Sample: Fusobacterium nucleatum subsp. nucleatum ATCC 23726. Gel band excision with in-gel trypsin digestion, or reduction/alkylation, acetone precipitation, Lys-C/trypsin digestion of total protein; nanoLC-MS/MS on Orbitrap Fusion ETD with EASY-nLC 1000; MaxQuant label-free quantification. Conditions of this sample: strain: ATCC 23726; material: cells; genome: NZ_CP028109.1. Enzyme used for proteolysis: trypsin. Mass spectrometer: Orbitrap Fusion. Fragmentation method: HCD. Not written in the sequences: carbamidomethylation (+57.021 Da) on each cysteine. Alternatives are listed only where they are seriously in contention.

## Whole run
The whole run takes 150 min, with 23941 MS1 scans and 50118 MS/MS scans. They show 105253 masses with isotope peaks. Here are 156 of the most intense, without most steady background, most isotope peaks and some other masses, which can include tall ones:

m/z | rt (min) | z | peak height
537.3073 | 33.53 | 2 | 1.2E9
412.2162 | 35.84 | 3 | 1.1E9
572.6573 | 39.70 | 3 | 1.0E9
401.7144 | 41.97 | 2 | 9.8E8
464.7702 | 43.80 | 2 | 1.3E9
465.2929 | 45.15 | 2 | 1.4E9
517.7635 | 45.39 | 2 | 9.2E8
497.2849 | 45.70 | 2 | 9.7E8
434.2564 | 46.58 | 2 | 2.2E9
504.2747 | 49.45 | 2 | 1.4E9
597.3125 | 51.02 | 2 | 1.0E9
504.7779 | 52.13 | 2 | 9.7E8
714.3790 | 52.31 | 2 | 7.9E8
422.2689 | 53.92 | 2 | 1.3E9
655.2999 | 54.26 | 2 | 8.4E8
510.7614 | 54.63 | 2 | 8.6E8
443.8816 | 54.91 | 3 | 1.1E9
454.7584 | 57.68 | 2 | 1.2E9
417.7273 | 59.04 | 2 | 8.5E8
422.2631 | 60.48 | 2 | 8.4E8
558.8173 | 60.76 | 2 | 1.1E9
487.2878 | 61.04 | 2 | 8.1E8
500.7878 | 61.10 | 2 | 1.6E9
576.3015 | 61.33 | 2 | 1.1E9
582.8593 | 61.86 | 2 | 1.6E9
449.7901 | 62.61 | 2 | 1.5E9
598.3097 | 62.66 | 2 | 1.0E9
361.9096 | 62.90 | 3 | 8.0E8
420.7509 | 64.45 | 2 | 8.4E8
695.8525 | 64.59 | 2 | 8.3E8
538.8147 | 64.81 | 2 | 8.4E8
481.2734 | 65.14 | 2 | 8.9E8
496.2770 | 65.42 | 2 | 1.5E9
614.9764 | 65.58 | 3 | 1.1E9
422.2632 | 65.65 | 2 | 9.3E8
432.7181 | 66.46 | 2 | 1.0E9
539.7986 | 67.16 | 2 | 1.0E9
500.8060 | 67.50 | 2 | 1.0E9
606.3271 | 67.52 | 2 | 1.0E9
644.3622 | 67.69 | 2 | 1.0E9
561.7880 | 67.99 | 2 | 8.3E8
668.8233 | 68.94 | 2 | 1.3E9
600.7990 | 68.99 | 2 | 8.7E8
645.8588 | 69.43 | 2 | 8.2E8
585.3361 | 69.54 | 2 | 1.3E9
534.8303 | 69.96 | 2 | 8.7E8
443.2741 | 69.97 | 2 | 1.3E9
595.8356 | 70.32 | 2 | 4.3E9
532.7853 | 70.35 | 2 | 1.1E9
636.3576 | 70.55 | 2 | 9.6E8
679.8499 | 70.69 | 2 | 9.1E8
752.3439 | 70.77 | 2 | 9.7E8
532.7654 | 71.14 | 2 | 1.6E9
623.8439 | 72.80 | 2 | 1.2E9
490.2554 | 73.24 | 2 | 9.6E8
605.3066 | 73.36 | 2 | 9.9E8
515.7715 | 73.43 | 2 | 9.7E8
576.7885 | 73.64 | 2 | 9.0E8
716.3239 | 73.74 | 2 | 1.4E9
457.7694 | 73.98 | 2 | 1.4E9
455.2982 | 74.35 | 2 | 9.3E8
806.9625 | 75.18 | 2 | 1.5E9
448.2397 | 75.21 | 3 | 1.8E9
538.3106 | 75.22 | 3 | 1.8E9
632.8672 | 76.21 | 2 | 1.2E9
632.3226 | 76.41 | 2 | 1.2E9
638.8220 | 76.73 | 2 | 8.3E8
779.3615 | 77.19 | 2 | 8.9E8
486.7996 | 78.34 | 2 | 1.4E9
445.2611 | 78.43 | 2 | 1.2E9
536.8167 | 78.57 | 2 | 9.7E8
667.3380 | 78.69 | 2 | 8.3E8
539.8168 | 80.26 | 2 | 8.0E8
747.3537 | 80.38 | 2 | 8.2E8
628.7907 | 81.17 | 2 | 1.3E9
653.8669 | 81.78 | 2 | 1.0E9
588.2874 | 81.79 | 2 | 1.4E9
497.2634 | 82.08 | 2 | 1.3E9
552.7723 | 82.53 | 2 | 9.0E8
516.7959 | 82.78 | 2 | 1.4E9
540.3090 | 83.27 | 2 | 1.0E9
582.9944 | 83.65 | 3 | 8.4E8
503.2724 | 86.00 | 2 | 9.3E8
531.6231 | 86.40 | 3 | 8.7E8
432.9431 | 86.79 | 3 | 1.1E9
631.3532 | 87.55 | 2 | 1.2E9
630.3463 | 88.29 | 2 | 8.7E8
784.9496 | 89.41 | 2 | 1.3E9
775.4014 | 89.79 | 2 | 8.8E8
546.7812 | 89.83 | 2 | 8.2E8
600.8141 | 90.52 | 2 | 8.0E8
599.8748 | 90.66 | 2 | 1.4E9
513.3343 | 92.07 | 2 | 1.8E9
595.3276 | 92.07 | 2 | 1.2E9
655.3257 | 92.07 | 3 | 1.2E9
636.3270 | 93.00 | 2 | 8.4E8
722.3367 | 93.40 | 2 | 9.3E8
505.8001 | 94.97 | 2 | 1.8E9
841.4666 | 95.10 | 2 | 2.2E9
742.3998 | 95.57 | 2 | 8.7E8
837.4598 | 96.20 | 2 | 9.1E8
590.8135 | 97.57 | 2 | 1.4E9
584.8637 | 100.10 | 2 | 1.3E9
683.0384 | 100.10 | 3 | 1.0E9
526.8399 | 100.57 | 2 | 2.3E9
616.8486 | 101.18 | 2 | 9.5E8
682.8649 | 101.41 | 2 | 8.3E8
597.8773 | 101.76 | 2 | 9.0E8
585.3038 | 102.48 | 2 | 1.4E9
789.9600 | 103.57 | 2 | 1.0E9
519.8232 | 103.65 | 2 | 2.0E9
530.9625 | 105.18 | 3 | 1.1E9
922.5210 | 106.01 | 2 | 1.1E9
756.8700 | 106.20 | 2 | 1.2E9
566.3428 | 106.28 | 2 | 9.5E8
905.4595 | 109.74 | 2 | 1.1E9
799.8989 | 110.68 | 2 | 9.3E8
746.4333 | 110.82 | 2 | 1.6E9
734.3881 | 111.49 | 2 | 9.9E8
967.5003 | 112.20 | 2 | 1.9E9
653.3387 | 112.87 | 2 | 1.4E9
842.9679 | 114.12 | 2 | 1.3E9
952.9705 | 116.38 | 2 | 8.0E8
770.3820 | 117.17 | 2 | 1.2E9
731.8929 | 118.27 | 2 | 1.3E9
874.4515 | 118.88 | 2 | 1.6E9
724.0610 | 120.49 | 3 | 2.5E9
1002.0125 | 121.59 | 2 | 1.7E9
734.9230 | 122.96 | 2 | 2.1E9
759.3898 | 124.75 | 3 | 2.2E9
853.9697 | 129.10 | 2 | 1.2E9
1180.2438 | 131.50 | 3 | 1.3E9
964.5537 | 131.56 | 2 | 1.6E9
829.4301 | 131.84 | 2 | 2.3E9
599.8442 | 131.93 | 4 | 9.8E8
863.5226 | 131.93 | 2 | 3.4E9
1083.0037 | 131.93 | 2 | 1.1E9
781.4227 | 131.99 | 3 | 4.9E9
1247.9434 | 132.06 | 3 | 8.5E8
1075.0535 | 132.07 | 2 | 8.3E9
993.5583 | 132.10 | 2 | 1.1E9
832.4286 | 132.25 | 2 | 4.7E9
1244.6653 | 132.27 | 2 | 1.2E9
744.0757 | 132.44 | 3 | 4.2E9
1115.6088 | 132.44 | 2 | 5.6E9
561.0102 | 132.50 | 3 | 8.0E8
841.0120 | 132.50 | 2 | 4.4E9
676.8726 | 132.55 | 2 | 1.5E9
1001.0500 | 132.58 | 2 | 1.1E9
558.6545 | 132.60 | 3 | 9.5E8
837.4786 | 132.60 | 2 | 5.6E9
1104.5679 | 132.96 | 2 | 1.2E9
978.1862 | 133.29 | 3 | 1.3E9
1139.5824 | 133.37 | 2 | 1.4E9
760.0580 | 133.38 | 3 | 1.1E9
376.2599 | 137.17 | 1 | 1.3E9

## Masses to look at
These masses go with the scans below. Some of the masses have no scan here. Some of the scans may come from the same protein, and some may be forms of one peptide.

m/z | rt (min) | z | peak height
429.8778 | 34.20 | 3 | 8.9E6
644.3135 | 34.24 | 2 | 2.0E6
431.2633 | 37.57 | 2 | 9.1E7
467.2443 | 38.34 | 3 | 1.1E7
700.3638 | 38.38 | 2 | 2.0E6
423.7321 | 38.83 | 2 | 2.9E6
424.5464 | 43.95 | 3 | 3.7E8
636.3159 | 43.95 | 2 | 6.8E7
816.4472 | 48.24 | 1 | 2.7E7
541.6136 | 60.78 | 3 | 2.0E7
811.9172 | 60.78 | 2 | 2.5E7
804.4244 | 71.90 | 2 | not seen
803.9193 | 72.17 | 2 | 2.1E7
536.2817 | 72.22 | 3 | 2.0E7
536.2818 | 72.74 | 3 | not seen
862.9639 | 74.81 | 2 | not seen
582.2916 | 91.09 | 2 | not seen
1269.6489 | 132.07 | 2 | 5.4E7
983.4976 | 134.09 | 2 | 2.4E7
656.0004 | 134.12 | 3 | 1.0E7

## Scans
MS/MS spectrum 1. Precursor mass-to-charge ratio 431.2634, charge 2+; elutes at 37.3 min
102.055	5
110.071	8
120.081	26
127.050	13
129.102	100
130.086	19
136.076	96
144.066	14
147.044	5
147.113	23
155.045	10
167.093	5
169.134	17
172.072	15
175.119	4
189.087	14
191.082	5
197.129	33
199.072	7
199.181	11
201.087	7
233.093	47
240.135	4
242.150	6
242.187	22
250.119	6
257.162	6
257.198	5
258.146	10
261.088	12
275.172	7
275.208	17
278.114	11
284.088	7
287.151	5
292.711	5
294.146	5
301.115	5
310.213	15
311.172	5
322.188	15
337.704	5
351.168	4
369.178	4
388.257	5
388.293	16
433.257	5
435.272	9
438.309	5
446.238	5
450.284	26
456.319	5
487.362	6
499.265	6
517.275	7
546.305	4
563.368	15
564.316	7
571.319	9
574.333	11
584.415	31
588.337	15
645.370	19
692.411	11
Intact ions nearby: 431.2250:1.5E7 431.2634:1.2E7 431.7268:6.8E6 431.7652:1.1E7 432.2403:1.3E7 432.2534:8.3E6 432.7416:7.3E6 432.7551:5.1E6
Peak labels: 147.113 (y1 +K), 275.208 (y2 +K), 388.293 (y3 +L), 487.362 (y4 +V), 584.415 (y5 +P), 292.711 (y5^2), 278.114 (b2 +YN), 129.102 (y1-H2O), 130.086 (y1-NH3), 257.198 (y2-H2O), 261.088 (b2-NH3), 250.119 (a2), 310.213 (internal PVL), 311.172 (internal NPV), 438.309 (internal PVLK), 136.076 (immonium Y)
Proposed peptide: YNPVLKK (confident)
Probably mixed in: GNEIFRK [z=2] - 172.072 (b2), 301.115 (b3), 450.284 (y3), 563.368 (y4), 692.411 (y5)

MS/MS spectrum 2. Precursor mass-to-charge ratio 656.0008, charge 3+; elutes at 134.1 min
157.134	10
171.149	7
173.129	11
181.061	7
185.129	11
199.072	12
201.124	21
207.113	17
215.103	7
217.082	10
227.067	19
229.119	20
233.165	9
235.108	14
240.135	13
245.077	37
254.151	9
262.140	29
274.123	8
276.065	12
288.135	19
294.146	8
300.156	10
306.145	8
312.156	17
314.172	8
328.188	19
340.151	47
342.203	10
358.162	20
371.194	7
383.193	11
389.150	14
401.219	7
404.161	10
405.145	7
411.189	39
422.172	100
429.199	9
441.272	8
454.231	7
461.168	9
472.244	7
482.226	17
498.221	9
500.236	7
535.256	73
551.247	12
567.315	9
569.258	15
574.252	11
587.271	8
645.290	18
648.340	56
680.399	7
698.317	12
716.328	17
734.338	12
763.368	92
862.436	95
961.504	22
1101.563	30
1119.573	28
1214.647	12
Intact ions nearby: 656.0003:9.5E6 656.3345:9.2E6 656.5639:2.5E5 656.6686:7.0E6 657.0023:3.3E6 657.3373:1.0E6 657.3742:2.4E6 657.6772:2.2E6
Peak labels: 262.140 (y2 +DK), 422.172 (y3 +C), 535.256 (y4 +L), 648.340 (y5 +I), 763.368 (y6 +D), 862.436 (y7 +V), 961.504 (y8 +V), 1119.573 (y10 +GT), 245.077 (b2 +ED), 358.162 (b3 +L), 429.199 (b4 +A), 500.236 (b5 +A), 587.271 (b6 +S), 734.338 (b7 +F), 404.161 (y3-H2O), 405.145 (y3-NH3), 1101.563 (y10-H2O), 1214.647 (y11-H2O), 227.067 (b2-H2O), 340.151 (b3-H2O), 411.189 (b4-H2O), 482.226 (b5-H2O), 569.258 (b6-H2O), 716.328 (b7-H2O), 217.082 (a2), 472.244 (a5), 157.134 (internal LA-CO), 173.129 (internal TV-CO), 185.129 (internal LA), 201.124 (internal TV), 207.113 (internal SF-CO), 215.103 (internal VD), 229.119 (internal DL), 235.108 (internal SF), 274.123 (internal LC), 276.065 (internal CD), 288.135 (internal ASF-H2O), 300.156 (internal DLA), 306.145 (internal ASF), 314.172 (internal VVD), 328.188 (internal VDI), 342.203 (internal DIL), 371.194 (internal DLAA), 389.150 (internal LCD), 441.272 (internal VDIL)
Proposed peptide: EDLAASFLGTVVDILCDK (confident)

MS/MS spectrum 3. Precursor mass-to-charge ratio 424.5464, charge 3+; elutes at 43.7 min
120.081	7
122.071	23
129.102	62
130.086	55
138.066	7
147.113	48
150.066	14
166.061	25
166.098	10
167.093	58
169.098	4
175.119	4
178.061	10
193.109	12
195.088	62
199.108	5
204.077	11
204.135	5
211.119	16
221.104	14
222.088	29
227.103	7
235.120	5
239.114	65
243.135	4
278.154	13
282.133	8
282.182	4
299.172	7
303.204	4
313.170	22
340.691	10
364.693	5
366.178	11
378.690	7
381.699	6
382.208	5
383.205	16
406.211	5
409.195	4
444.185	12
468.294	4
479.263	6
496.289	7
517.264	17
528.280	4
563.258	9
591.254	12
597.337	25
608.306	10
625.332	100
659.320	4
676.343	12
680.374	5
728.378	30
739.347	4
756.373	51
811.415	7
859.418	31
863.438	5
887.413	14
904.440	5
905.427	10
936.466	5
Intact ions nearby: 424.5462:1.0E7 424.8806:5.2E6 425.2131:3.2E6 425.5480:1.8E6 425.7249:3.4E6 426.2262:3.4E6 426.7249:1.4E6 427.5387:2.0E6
Peak labels: 147.113 (y1 +K), 278.154 (y2 +M), 409.195 (y3 +M), 936.466 (y7), 517.264 (y8^2 +P), 239.114 (b2 +TH), 863.438 (b7), 563.258 (b9^2 +MM), 129.102 (y1-H2O), 130.086 (y1-NH3), 221.104 (b2-H2O), 211.119 (a2), 383.205 (internal PER), 496.289 (internal PERL), 528.280 (internal ERLE), 625.332 (internal PERLE), 756.373 (internal PERLEM)
Proposed peptide: THPERLEMMK (confident)

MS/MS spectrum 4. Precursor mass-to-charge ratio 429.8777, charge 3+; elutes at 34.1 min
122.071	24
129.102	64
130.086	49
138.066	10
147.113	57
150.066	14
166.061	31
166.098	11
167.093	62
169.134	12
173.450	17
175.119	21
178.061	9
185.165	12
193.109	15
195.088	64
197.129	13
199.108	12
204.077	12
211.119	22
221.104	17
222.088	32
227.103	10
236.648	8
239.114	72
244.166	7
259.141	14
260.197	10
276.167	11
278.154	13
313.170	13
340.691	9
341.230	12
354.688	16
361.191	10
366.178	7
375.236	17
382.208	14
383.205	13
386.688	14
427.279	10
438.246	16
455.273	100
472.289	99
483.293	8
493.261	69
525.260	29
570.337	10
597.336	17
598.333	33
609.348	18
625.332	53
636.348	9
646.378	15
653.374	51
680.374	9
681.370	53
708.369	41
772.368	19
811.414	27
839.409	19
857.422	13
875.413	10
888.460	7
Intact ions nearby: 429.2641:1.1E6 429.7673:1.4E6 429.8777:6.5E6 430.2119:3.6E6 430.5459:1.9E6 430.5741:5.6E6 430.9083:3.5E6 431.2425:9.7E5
Compared with scan 3, the neutral mass is about 15.99 Da heavier. Recurring here: scan 3's b2, y1 and y2. Moved by the same mass, divided by the ion's charge: that scan's y8^2 to 525.260.
Peak labels: 147.113 (y1 +K), 278.154 (y2 +M), 525.260 (y8^2), 239.114 (b2 +TH), 129.102 (y1-H2O), 130.086 (y1-NH3), 361.191 (y3-CH4SO), 888.460 (y7-CH4SO), 493.261 (y8-CH4SO^2), 221.104 (b2-H2O), 211.119 (a2)
Proposed peptide: THPERLEM[Oxidation]MK (fairly confident)
Probably mixed in: RALNPEHPVTR [z=3] - 175.119 (y1), 276.167 (y2), 341.230 (b3), 375.236 (y3), 455.273 (b4), 472.289 (y4), 609.348 (y5), 681.370 (b6)

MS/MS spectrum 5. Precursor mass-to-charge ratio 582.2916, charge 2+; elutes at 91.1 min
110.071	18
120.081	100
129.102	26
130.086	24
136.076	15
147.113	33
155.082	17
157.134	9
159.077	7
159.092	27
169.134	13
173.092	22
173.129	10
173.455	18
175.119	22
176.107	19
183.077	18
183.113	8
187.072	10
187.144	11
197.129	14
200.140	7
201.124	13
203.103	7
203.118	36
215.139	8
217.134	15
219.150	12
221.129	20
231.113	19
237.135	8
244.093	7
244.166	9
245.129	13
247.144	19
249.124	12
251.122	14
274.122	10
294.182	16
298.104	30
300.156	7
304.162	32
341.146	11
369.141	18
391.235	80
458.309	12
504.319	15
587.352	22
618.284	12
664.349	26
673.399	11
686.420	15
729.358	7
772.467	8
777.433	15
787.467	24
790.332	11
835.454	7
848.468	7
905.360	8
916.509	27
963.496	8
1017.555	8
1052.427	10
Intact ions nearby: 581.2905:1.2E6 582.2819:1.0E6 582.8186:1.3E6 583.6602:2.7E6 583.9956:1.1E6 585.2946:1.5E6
Peak labels: 147.113 (y1 +K), 294.182 (y2 +F), 391.235 (y3 +P), 504.319 (y4 +L), 664.349 (y5 +C), 777.433 (y6 +L), 848.468 (y7 +A), 963.496 (y8 +D), 129.102 (y1-H2O), 130.086 (y1-NH3), 183.077 (b2-H2O), 298.104 (b3-H2O), 369.141 (b4-H2O), 173.092 (a2), 300.156 (internal DAL), 120.081 (immonium F)
Proposed peptide: EADALCLPFK (confident)

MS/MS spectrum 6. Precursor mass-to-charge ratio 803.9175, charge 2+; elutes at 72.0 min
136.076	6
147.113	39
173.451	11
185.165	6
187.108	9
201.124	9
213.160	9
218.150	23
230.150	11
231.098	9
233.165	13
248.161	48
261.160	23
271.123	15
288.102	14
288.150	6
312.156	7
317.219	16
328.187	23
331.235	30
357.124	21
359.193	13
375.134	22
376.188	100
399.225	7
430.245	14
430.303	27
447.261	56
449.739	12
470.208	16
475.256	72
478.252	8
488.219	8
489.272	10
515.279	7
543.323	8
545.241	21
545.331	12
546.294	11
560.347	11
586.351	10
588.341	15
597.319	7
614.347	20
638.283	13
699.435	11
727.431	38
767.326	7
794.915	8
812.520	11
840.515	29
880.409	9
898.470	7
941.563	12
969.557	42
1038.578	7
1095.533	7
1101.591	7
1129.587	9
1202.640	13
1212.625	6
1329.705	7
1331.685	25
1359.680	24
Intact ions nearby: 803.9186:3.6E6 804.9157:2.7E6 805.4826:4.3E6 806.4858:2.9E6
Peak labels: 147.113 (y1 +K), 248.161 (y2 +T), 478.252 (y4 +TE), 638.283 (y5 +C), 767.326 (y6 +E), 880.409 (y7 +L), 288.150 (b2 +MR), 515.279 (b4 +VQ), 614.347 (b5 +V), 727.431 (b6 +I), 840.515 (b7 +L), 969.557 (b8 +E), 1129.587 (b9 +C), 1359.680 (b11 +TE), 230.150 (y2-H2O), 359.193 (y3-H2O), 271.123 (b2-NH3), 597.319 (b5-NH3), 1212.625 (b10-H2O), 586.351 (a5), 699.435 (a6), 812.520 (a7), 941.563 (a8), 1101.591 (a9), 1331.685 (a11), 794.915 (parent-H2O^2)
Proposed peptide: MRVQVILECTETK (confident)

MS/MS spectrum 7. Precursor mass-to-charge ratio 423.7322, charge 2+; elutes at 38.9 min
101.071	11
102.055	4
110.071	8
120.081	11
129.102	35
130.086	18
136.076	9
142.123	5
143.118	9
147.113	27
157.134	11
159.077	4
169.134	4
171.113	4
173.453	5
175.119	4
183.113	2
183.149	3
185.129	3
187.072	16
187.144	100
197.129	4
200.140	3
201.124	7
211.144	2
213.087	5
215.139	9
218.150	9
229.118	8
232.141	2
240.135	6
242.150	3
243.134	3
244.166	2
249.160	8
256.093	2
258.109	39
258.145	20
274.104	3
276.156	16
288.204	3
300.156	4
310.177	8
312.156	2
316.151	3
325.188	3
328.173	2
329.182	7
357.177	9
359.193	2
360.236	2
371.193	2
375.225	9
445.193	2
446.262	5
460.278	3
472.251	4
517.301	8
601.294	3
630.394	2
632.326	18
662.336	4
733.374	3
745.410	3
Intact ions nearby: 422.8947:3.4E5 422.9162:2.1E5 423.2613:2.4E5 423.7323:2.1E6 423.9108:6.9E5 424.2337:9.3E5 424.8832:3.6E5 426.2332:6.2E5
Peak labels: 147.113 (y1 +K), 276.156 (y2 +E), 375.225 (y3 +V), 446.262 (y4 +A), 517.301 (y5 +A), 632.326 (y6 +D), 745.410 (y7 +L), 215.139 (b2 +TL), 129.102 (y1-H2O), 130.086 (y1-NH3), 258.145 (y2-H2O), 197.129 (b2-H2O), 312.156 (b3-H2O), 187.144 (a2), 143.118 (internal AV-CO), 159.077 (internal DA-CO), 171.113 (internal AV), 187.072 (internal DA), 201.124 (internal LD-CO), 229.118 (internal LD), 242.150 (internal AAV), 258.109 (internal DAA), 300.156 (internal LDA), 357.177 (internal DAAV), 371.193 (internal LDAA), 102.055 (immonium E)
Proposed peptide: TLDAAVEK (confident)

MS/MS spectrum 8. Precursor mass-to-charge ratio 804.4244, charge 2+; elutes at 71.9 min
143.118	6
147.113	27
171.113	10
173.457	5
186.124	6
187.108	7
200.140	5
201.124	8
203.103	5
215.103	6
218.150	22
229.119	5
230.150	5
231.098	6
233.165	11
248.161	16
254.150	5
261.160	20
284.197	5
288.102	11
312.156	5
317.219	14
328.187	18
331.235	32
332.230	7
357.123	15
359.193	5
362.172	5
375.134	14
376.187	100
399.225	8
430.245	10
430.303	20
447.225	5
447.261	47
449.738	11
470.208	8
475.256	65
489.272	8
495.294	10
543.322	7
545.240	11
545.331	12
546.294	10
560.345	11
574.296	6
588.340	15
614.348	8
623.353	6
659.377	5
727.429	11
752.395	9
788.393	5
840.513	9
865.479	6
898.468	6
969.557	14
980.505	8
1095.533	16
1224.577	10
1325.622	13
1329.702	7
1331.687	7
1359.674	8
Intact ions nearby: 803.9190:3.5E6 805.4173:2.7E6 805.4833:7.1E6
Peak labels: 147.113 (y1 +K), 248.161 (y2 +T), 614.348 (b5), 727.429 (b6 +I), 840.513 (b7 +L), 969.557 (b8 +E), 1359.674 (b11 +CTE), 230.150 (y2-H2O), 359.193 (y3-H2O), 1331.687 (a11)
Proposed peptide: MRVQVILECTETK at M+1 (fairly confident)

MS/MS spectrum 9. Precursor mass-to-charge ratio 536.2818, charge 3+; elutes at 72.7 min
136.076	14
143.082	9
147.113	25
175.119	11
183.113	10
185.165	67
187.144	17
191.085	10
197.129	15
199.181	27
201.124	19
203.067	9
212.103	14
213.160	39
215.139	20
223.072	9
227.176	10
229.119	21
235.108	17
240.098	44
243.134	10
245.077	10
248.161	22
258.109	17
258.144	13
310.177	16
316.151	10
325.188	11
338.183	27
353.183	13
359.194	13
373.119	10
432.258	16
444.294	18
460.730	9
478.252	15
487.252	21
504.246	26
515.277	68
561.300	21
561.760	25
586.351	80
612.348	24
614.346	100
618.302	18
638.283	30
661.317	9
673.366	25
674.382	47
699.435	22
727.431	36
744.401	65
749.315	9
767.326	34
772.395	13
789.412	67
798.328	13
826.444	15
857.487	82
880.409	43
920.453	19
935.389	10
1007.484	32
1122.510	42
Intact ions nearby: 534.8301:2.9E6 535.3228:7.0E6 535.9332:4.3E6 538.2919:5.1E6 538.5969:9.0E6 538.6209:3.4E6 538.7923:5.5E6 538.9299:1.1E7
Same neutral mass as scan 6, in a different charge state. Shared peaks include scan 6's b5, b6, y1, y2, y4, y5, y6 and y7.
Peak labels: 147.113 (y1 +K), 248.161 (y2 +T), 478.252 (y4 +TE), 638.283 (y5 +C), 767.326 (y6 +E), 880.409 (y7 +L), 515.277 (b4), 258.144 (b4^2), 614.346 (b5 +V), 727.431 (b6 +I), 359.194 (y3-H2O), 749.315 (y6-H2O), 586.351 (a5), 699.435 (a6)
Proposed peptide: MRVQVILECTETK (confident)
Probably mixed in: EQILDSMDLEREK [z=3] - 258.109 (b2), 432.258 (y3), 561.300 (y4), 674.382 (y5), 789.412 (y6), 920.453 (y7), 1007.484 (y8), 1122.510 (y9)

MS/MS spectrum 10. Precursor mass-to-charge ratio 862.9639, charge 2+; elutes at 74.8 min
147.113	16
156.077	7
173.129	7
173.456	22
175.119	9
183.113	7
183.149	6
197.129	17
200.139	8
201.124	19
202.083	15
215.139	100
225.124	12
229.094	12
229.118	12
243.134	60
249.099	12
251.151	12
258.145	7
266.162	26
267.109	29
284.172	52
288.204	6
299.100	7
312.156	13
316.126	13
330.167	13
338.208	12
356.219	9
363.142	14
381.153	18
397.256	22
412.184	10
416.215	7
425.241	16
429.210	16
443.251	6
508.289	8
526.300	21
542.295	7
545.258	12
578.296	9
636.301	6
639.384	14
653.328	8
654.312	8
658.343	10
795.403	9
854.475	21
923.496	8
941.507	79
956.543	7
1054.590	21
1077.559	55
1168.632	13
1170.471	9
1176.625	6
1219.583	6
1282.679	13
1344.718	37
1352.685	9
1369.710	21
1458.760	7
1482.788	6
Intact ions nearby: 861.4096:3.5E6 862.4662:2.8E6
Peak labels: 147.113 (y1 +K), 284.172 (y2 +H), 397.256 (y3 +I), 526.300 (y4 +E), 639.384 (y5 +I), 854.475 (y7 +SQ), 941.507 (y8 +S), 1054.590 (y9 +I), 1168.632 (y10 +N), 1282.679 (y11 +N), 1369.710 (y12 +S), 1482.788 (y13 +L), 243.134 (b2 +EI), 356.219 (b3 +L), 443.251 (b4 +S), 266.162 (y2-H2O), 508.289 (y4-H2O), 923.496 (y8-H2O), 1352.685 (y12-NH3), 225.124 (b2-H2O), 338.208 (b3-H2O), 425.241 (b4-H2O), 653.328 (b6-H2O), 654.312 (b6-NH3), 215.139 (a2), 173.129 (internal LS-CO), 183.113 (internal LS-H2O), 201.124 (internal LS), 202.083 (internal SN), 229.094 (internal NN), 251.151 (internal IH), 316.126 (internal SNN), 416.215 (internal ISSQ), 429.210 (internal LSNN)
Proposed peptide: EILSNNISSQIEIHK (confident)

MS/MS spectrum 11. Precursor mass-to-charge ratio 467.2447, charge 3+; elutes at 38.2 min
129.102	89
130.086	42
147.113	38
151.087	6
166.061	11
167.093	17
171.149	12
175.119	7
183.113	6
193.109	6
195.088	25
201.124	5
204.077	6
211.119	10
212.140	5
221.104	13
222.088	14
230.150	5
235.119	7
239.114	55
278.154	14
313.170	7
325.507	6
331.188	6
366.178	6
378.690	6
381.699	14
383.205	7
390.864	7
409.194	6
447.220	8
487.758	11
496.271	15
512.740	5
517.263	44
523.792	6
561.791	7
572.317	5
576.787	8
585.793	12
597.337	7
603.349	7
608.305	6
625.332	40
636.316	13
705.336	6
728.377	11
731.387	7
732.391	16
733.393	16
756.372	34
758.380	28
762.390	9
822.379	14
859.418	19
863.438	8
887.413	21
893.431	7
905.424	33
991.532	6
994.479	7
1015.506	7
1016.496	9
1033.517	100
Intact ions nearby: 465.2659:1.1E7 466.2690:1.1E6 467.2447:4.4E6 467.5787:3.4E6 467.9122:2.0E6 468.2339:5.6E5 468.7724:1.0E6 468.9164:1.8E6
Compared with scan 3, this peptide measures about 128.09 Da heavier. Shared peaks include that scan's y1, y2, y3 and y8^2. Shifted by that mass: that scan's b7 to 991.532 (b8 here).
Peak labels: 147.113 (y1 +K), 278.154 (y2 +M), 409.194 (y3 +M), 1033.517 (y8), 517.263 (y8^2), 585.793 (y9^2 +H), 390.864 (y9^3), 636.316 (y10^2 +T), 230.150 (b2 +KT), 991.532 (b8), 496.271 (b8^2), 561.791 (b9^2 +M), 129.102 (y1-H2O), 130.086 (y1-NH3), 1015.506 (y8-H2O), 1016.496 (y8-NH3), 576.787 (y9-H2O^2), 212.140 (b2-H2O), 487.758 (b8-NH3^2), 383.205 (internal PER), 625.332 (internal PERLE), 756.372 (internal PERLEM)
Proposed peptide: KTHPERLEMMK (confident)

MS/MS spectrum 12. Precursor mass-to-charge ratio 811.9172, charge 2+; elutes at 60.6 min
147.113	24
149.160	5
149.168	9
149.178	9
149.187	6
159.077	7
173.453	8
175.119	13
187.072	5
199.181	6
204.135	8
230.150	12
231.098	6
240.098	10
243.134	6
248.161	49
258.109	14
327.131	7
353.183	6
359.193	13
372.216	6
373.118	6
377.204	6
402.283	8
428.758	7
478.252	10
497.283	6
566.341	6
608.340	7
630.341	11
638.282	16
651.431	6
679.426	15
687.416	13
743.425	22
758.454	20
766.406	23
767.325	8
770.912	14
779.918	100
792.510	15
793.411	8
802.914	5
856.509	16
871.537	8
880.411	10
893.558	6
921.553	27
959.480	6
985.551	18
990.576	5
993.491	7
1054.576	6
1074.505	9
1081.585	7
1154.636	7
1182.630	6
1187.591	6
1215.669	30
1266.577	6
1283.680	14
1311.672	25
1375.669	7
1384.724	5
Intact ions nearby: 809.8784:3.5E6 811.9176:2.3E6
Against scan 9, this peptide measures about 16.00 Da heavier. Shared peaks include that scan's y1, y2, y4, y5, y6 and y7. Moved by the same mass: that scan's b5 to 630.341, b6 to 743.425.
Peak labels: 147.113 (y1 +K), 248.161 (y2 +T), 377.204 (y3 +E), 478.252 (y4 +T), 638.282 (y5 +C), 767.325 (y6 +E), 880.411 (y7 +L), 993.491 (y8 +I), 630.341 (b5), 743.425 (b6 +I), 372.216 (b6^2), 856.509 (b7 +L), 428.758 (b7^2), 985.551 (b8 +E), 1375.669 (b11 +CTE), 230.150 (y2-H2O), 359.193 (y3-H2O), 566.341 (b5-CH4SO), 679.426 (b6-CH4SO), 792.510 (b7-CH4SO), 921.553 (b8-CH4SO), 1081.585 (b9-CH4SO), 1182.630 (b10-CH4SO), 1311.672 (b11-CH4SO), 779.918 (parent-CH4SO^2), 802.914 (parent-H2O^2)
Proposed peptide: M[Oxidation]RVQVILECTETK (confident)

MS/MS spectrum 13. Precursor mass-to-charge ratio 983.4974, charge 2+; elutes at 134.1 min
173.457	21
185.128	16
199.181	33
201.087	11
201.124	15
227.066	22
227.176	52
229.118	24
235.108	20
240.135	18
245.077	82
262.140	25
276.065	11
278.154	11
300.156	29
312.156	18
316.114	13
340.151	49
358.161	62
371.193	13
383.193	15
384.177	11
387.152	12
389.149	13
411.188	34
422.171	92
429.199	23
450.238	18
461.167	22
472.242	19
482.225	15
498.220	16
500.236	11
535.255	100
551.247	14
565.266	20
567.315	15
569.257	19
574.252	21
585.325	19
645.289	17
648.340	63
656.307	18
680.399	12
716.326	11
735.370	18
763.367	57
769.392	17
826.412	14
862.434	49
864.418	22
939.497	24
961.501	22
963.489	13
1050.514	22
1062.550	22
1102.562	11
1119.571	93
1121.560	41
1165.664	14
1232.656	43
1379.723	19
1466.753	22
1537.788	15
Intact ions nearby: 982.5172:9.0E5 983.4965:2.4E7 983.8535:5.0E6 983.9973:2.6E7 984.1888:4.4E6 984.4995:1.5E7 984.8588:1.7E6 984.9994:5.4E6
The same neutral mass as scan 2, at another charge and at about the same time. Recurring here: scan 2's y2, y3, y4, y5, y6, y7, y8 and y10.
Peak labels: 262.140 (y2 +DK), 422.171 (y3 +C), 535.255 (y4 +L), 648.340 (y5 +I), 763.367 (y6 +D), 862.434 (y7 +V), 961.501 (y8 +V), 1062.550 (y9 +T), 1119.571 (y10 +G), 1232.656 (y11 +L), 1379.723 (y12 +F), 1466.753 (y13 +S), 1537.788 (y14 +A), 245.077 (b2 +ED), 358.161 (b3 +L), 429.199 (b4 +A), 500.236 (b5 +A), 227.066 (b2-H2O), 340.151 (b3-H2O), 411.188 (b4-H2O), 482.225 (b5-H2O), 569.257 (b6-H2O), 716.326 (b7-H2O), 472.242 (a5), 185.128 (internal LA), 201.124 (internal TV), 229.118 (internal DL), 235.108 (internal SF), 276.065 (internal CD), 300.156 (internal DLA), 371.193 (internal DLAA), 389.149 (internal LCD)
Proposed peptide: EDLAASFLGTVVDILCDK (confident)
Probably mixed in: ILIPM[Oxidation]INEAIGIYAEGIASVEGIDTAMK [z=3] - 227.176 (b2), 278.154 (y2), 450.238 (y4), 565.266 (y5), 735.370 (y7), 864.418 (y8), 1050.514 (y10)

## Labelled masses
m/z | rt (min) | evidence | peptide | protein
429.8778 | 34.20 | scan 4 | THPERLEM[Oxidation]MK | rpmG
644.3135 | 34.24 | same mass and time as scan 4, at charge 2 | THPERLEM[Oxidation]MK | rpmG
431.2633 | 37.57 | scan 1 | YNPVLKK | rpmG
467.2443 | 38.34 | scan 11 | KTHPERLEMMK | rpmG
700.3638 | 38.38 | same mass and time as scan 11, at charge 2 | KTHPERLEMMK | rpmG
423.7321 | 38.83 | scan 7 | TLDAAVEK | tsaD (or a close relative)
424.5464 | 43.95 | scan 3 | THPERLEMMK | rpmG
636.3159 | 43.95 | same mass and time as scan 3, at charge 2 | THPERLEMMK | rpmG
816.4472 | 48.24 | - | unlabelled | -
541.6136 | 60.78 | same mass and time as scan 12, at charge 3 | M[Oxidation]RVQVILECTETK | rpmG
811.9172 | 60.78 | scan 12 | M[Oxidation]RVQVILECTETK | rpmG
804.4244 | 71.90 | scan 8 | MRVQVILECTETK at M+1 | rpmG
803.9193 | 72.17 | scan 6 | MRVQVILECTETK | rpmG
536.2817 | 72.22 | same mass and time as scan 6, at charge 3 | MRVQVILECTETK | rpmG
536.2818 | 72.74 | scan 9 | MRVQVILECTETK | rpmG
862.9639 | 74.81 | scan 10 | EILSNNISSQIEIHK | tsaD
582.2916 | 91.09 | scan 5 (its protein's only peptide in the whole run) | EADALCLPFK | ubiE (rests on one peptide)
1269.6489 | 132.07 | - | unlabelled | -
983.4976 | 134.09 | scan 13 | EDLAASFLGTVVDILCDK | tsaD
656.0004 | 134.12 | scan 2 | EDLAASFLGTVVDILCDK | tsaD

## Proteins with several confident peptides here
- Scans 1, 3, 4, 6, 8, 9, 11 and 12: 4 peptides of Large ribosomal subunit protein bL33 (rpmG, Q8RHH9). These scans cover residues 1-13 and 24-41 of its 50 residues.
- Scans 2, 7, 10 and 13: 3 peptides of tRNA N6-adenosine threonylcarbamoyltransferase (tsaD, Q8RFX8). These scans cover residues 23-37 and 232-257 of its 341 residues. 1 of the peptides could also come from a close relative.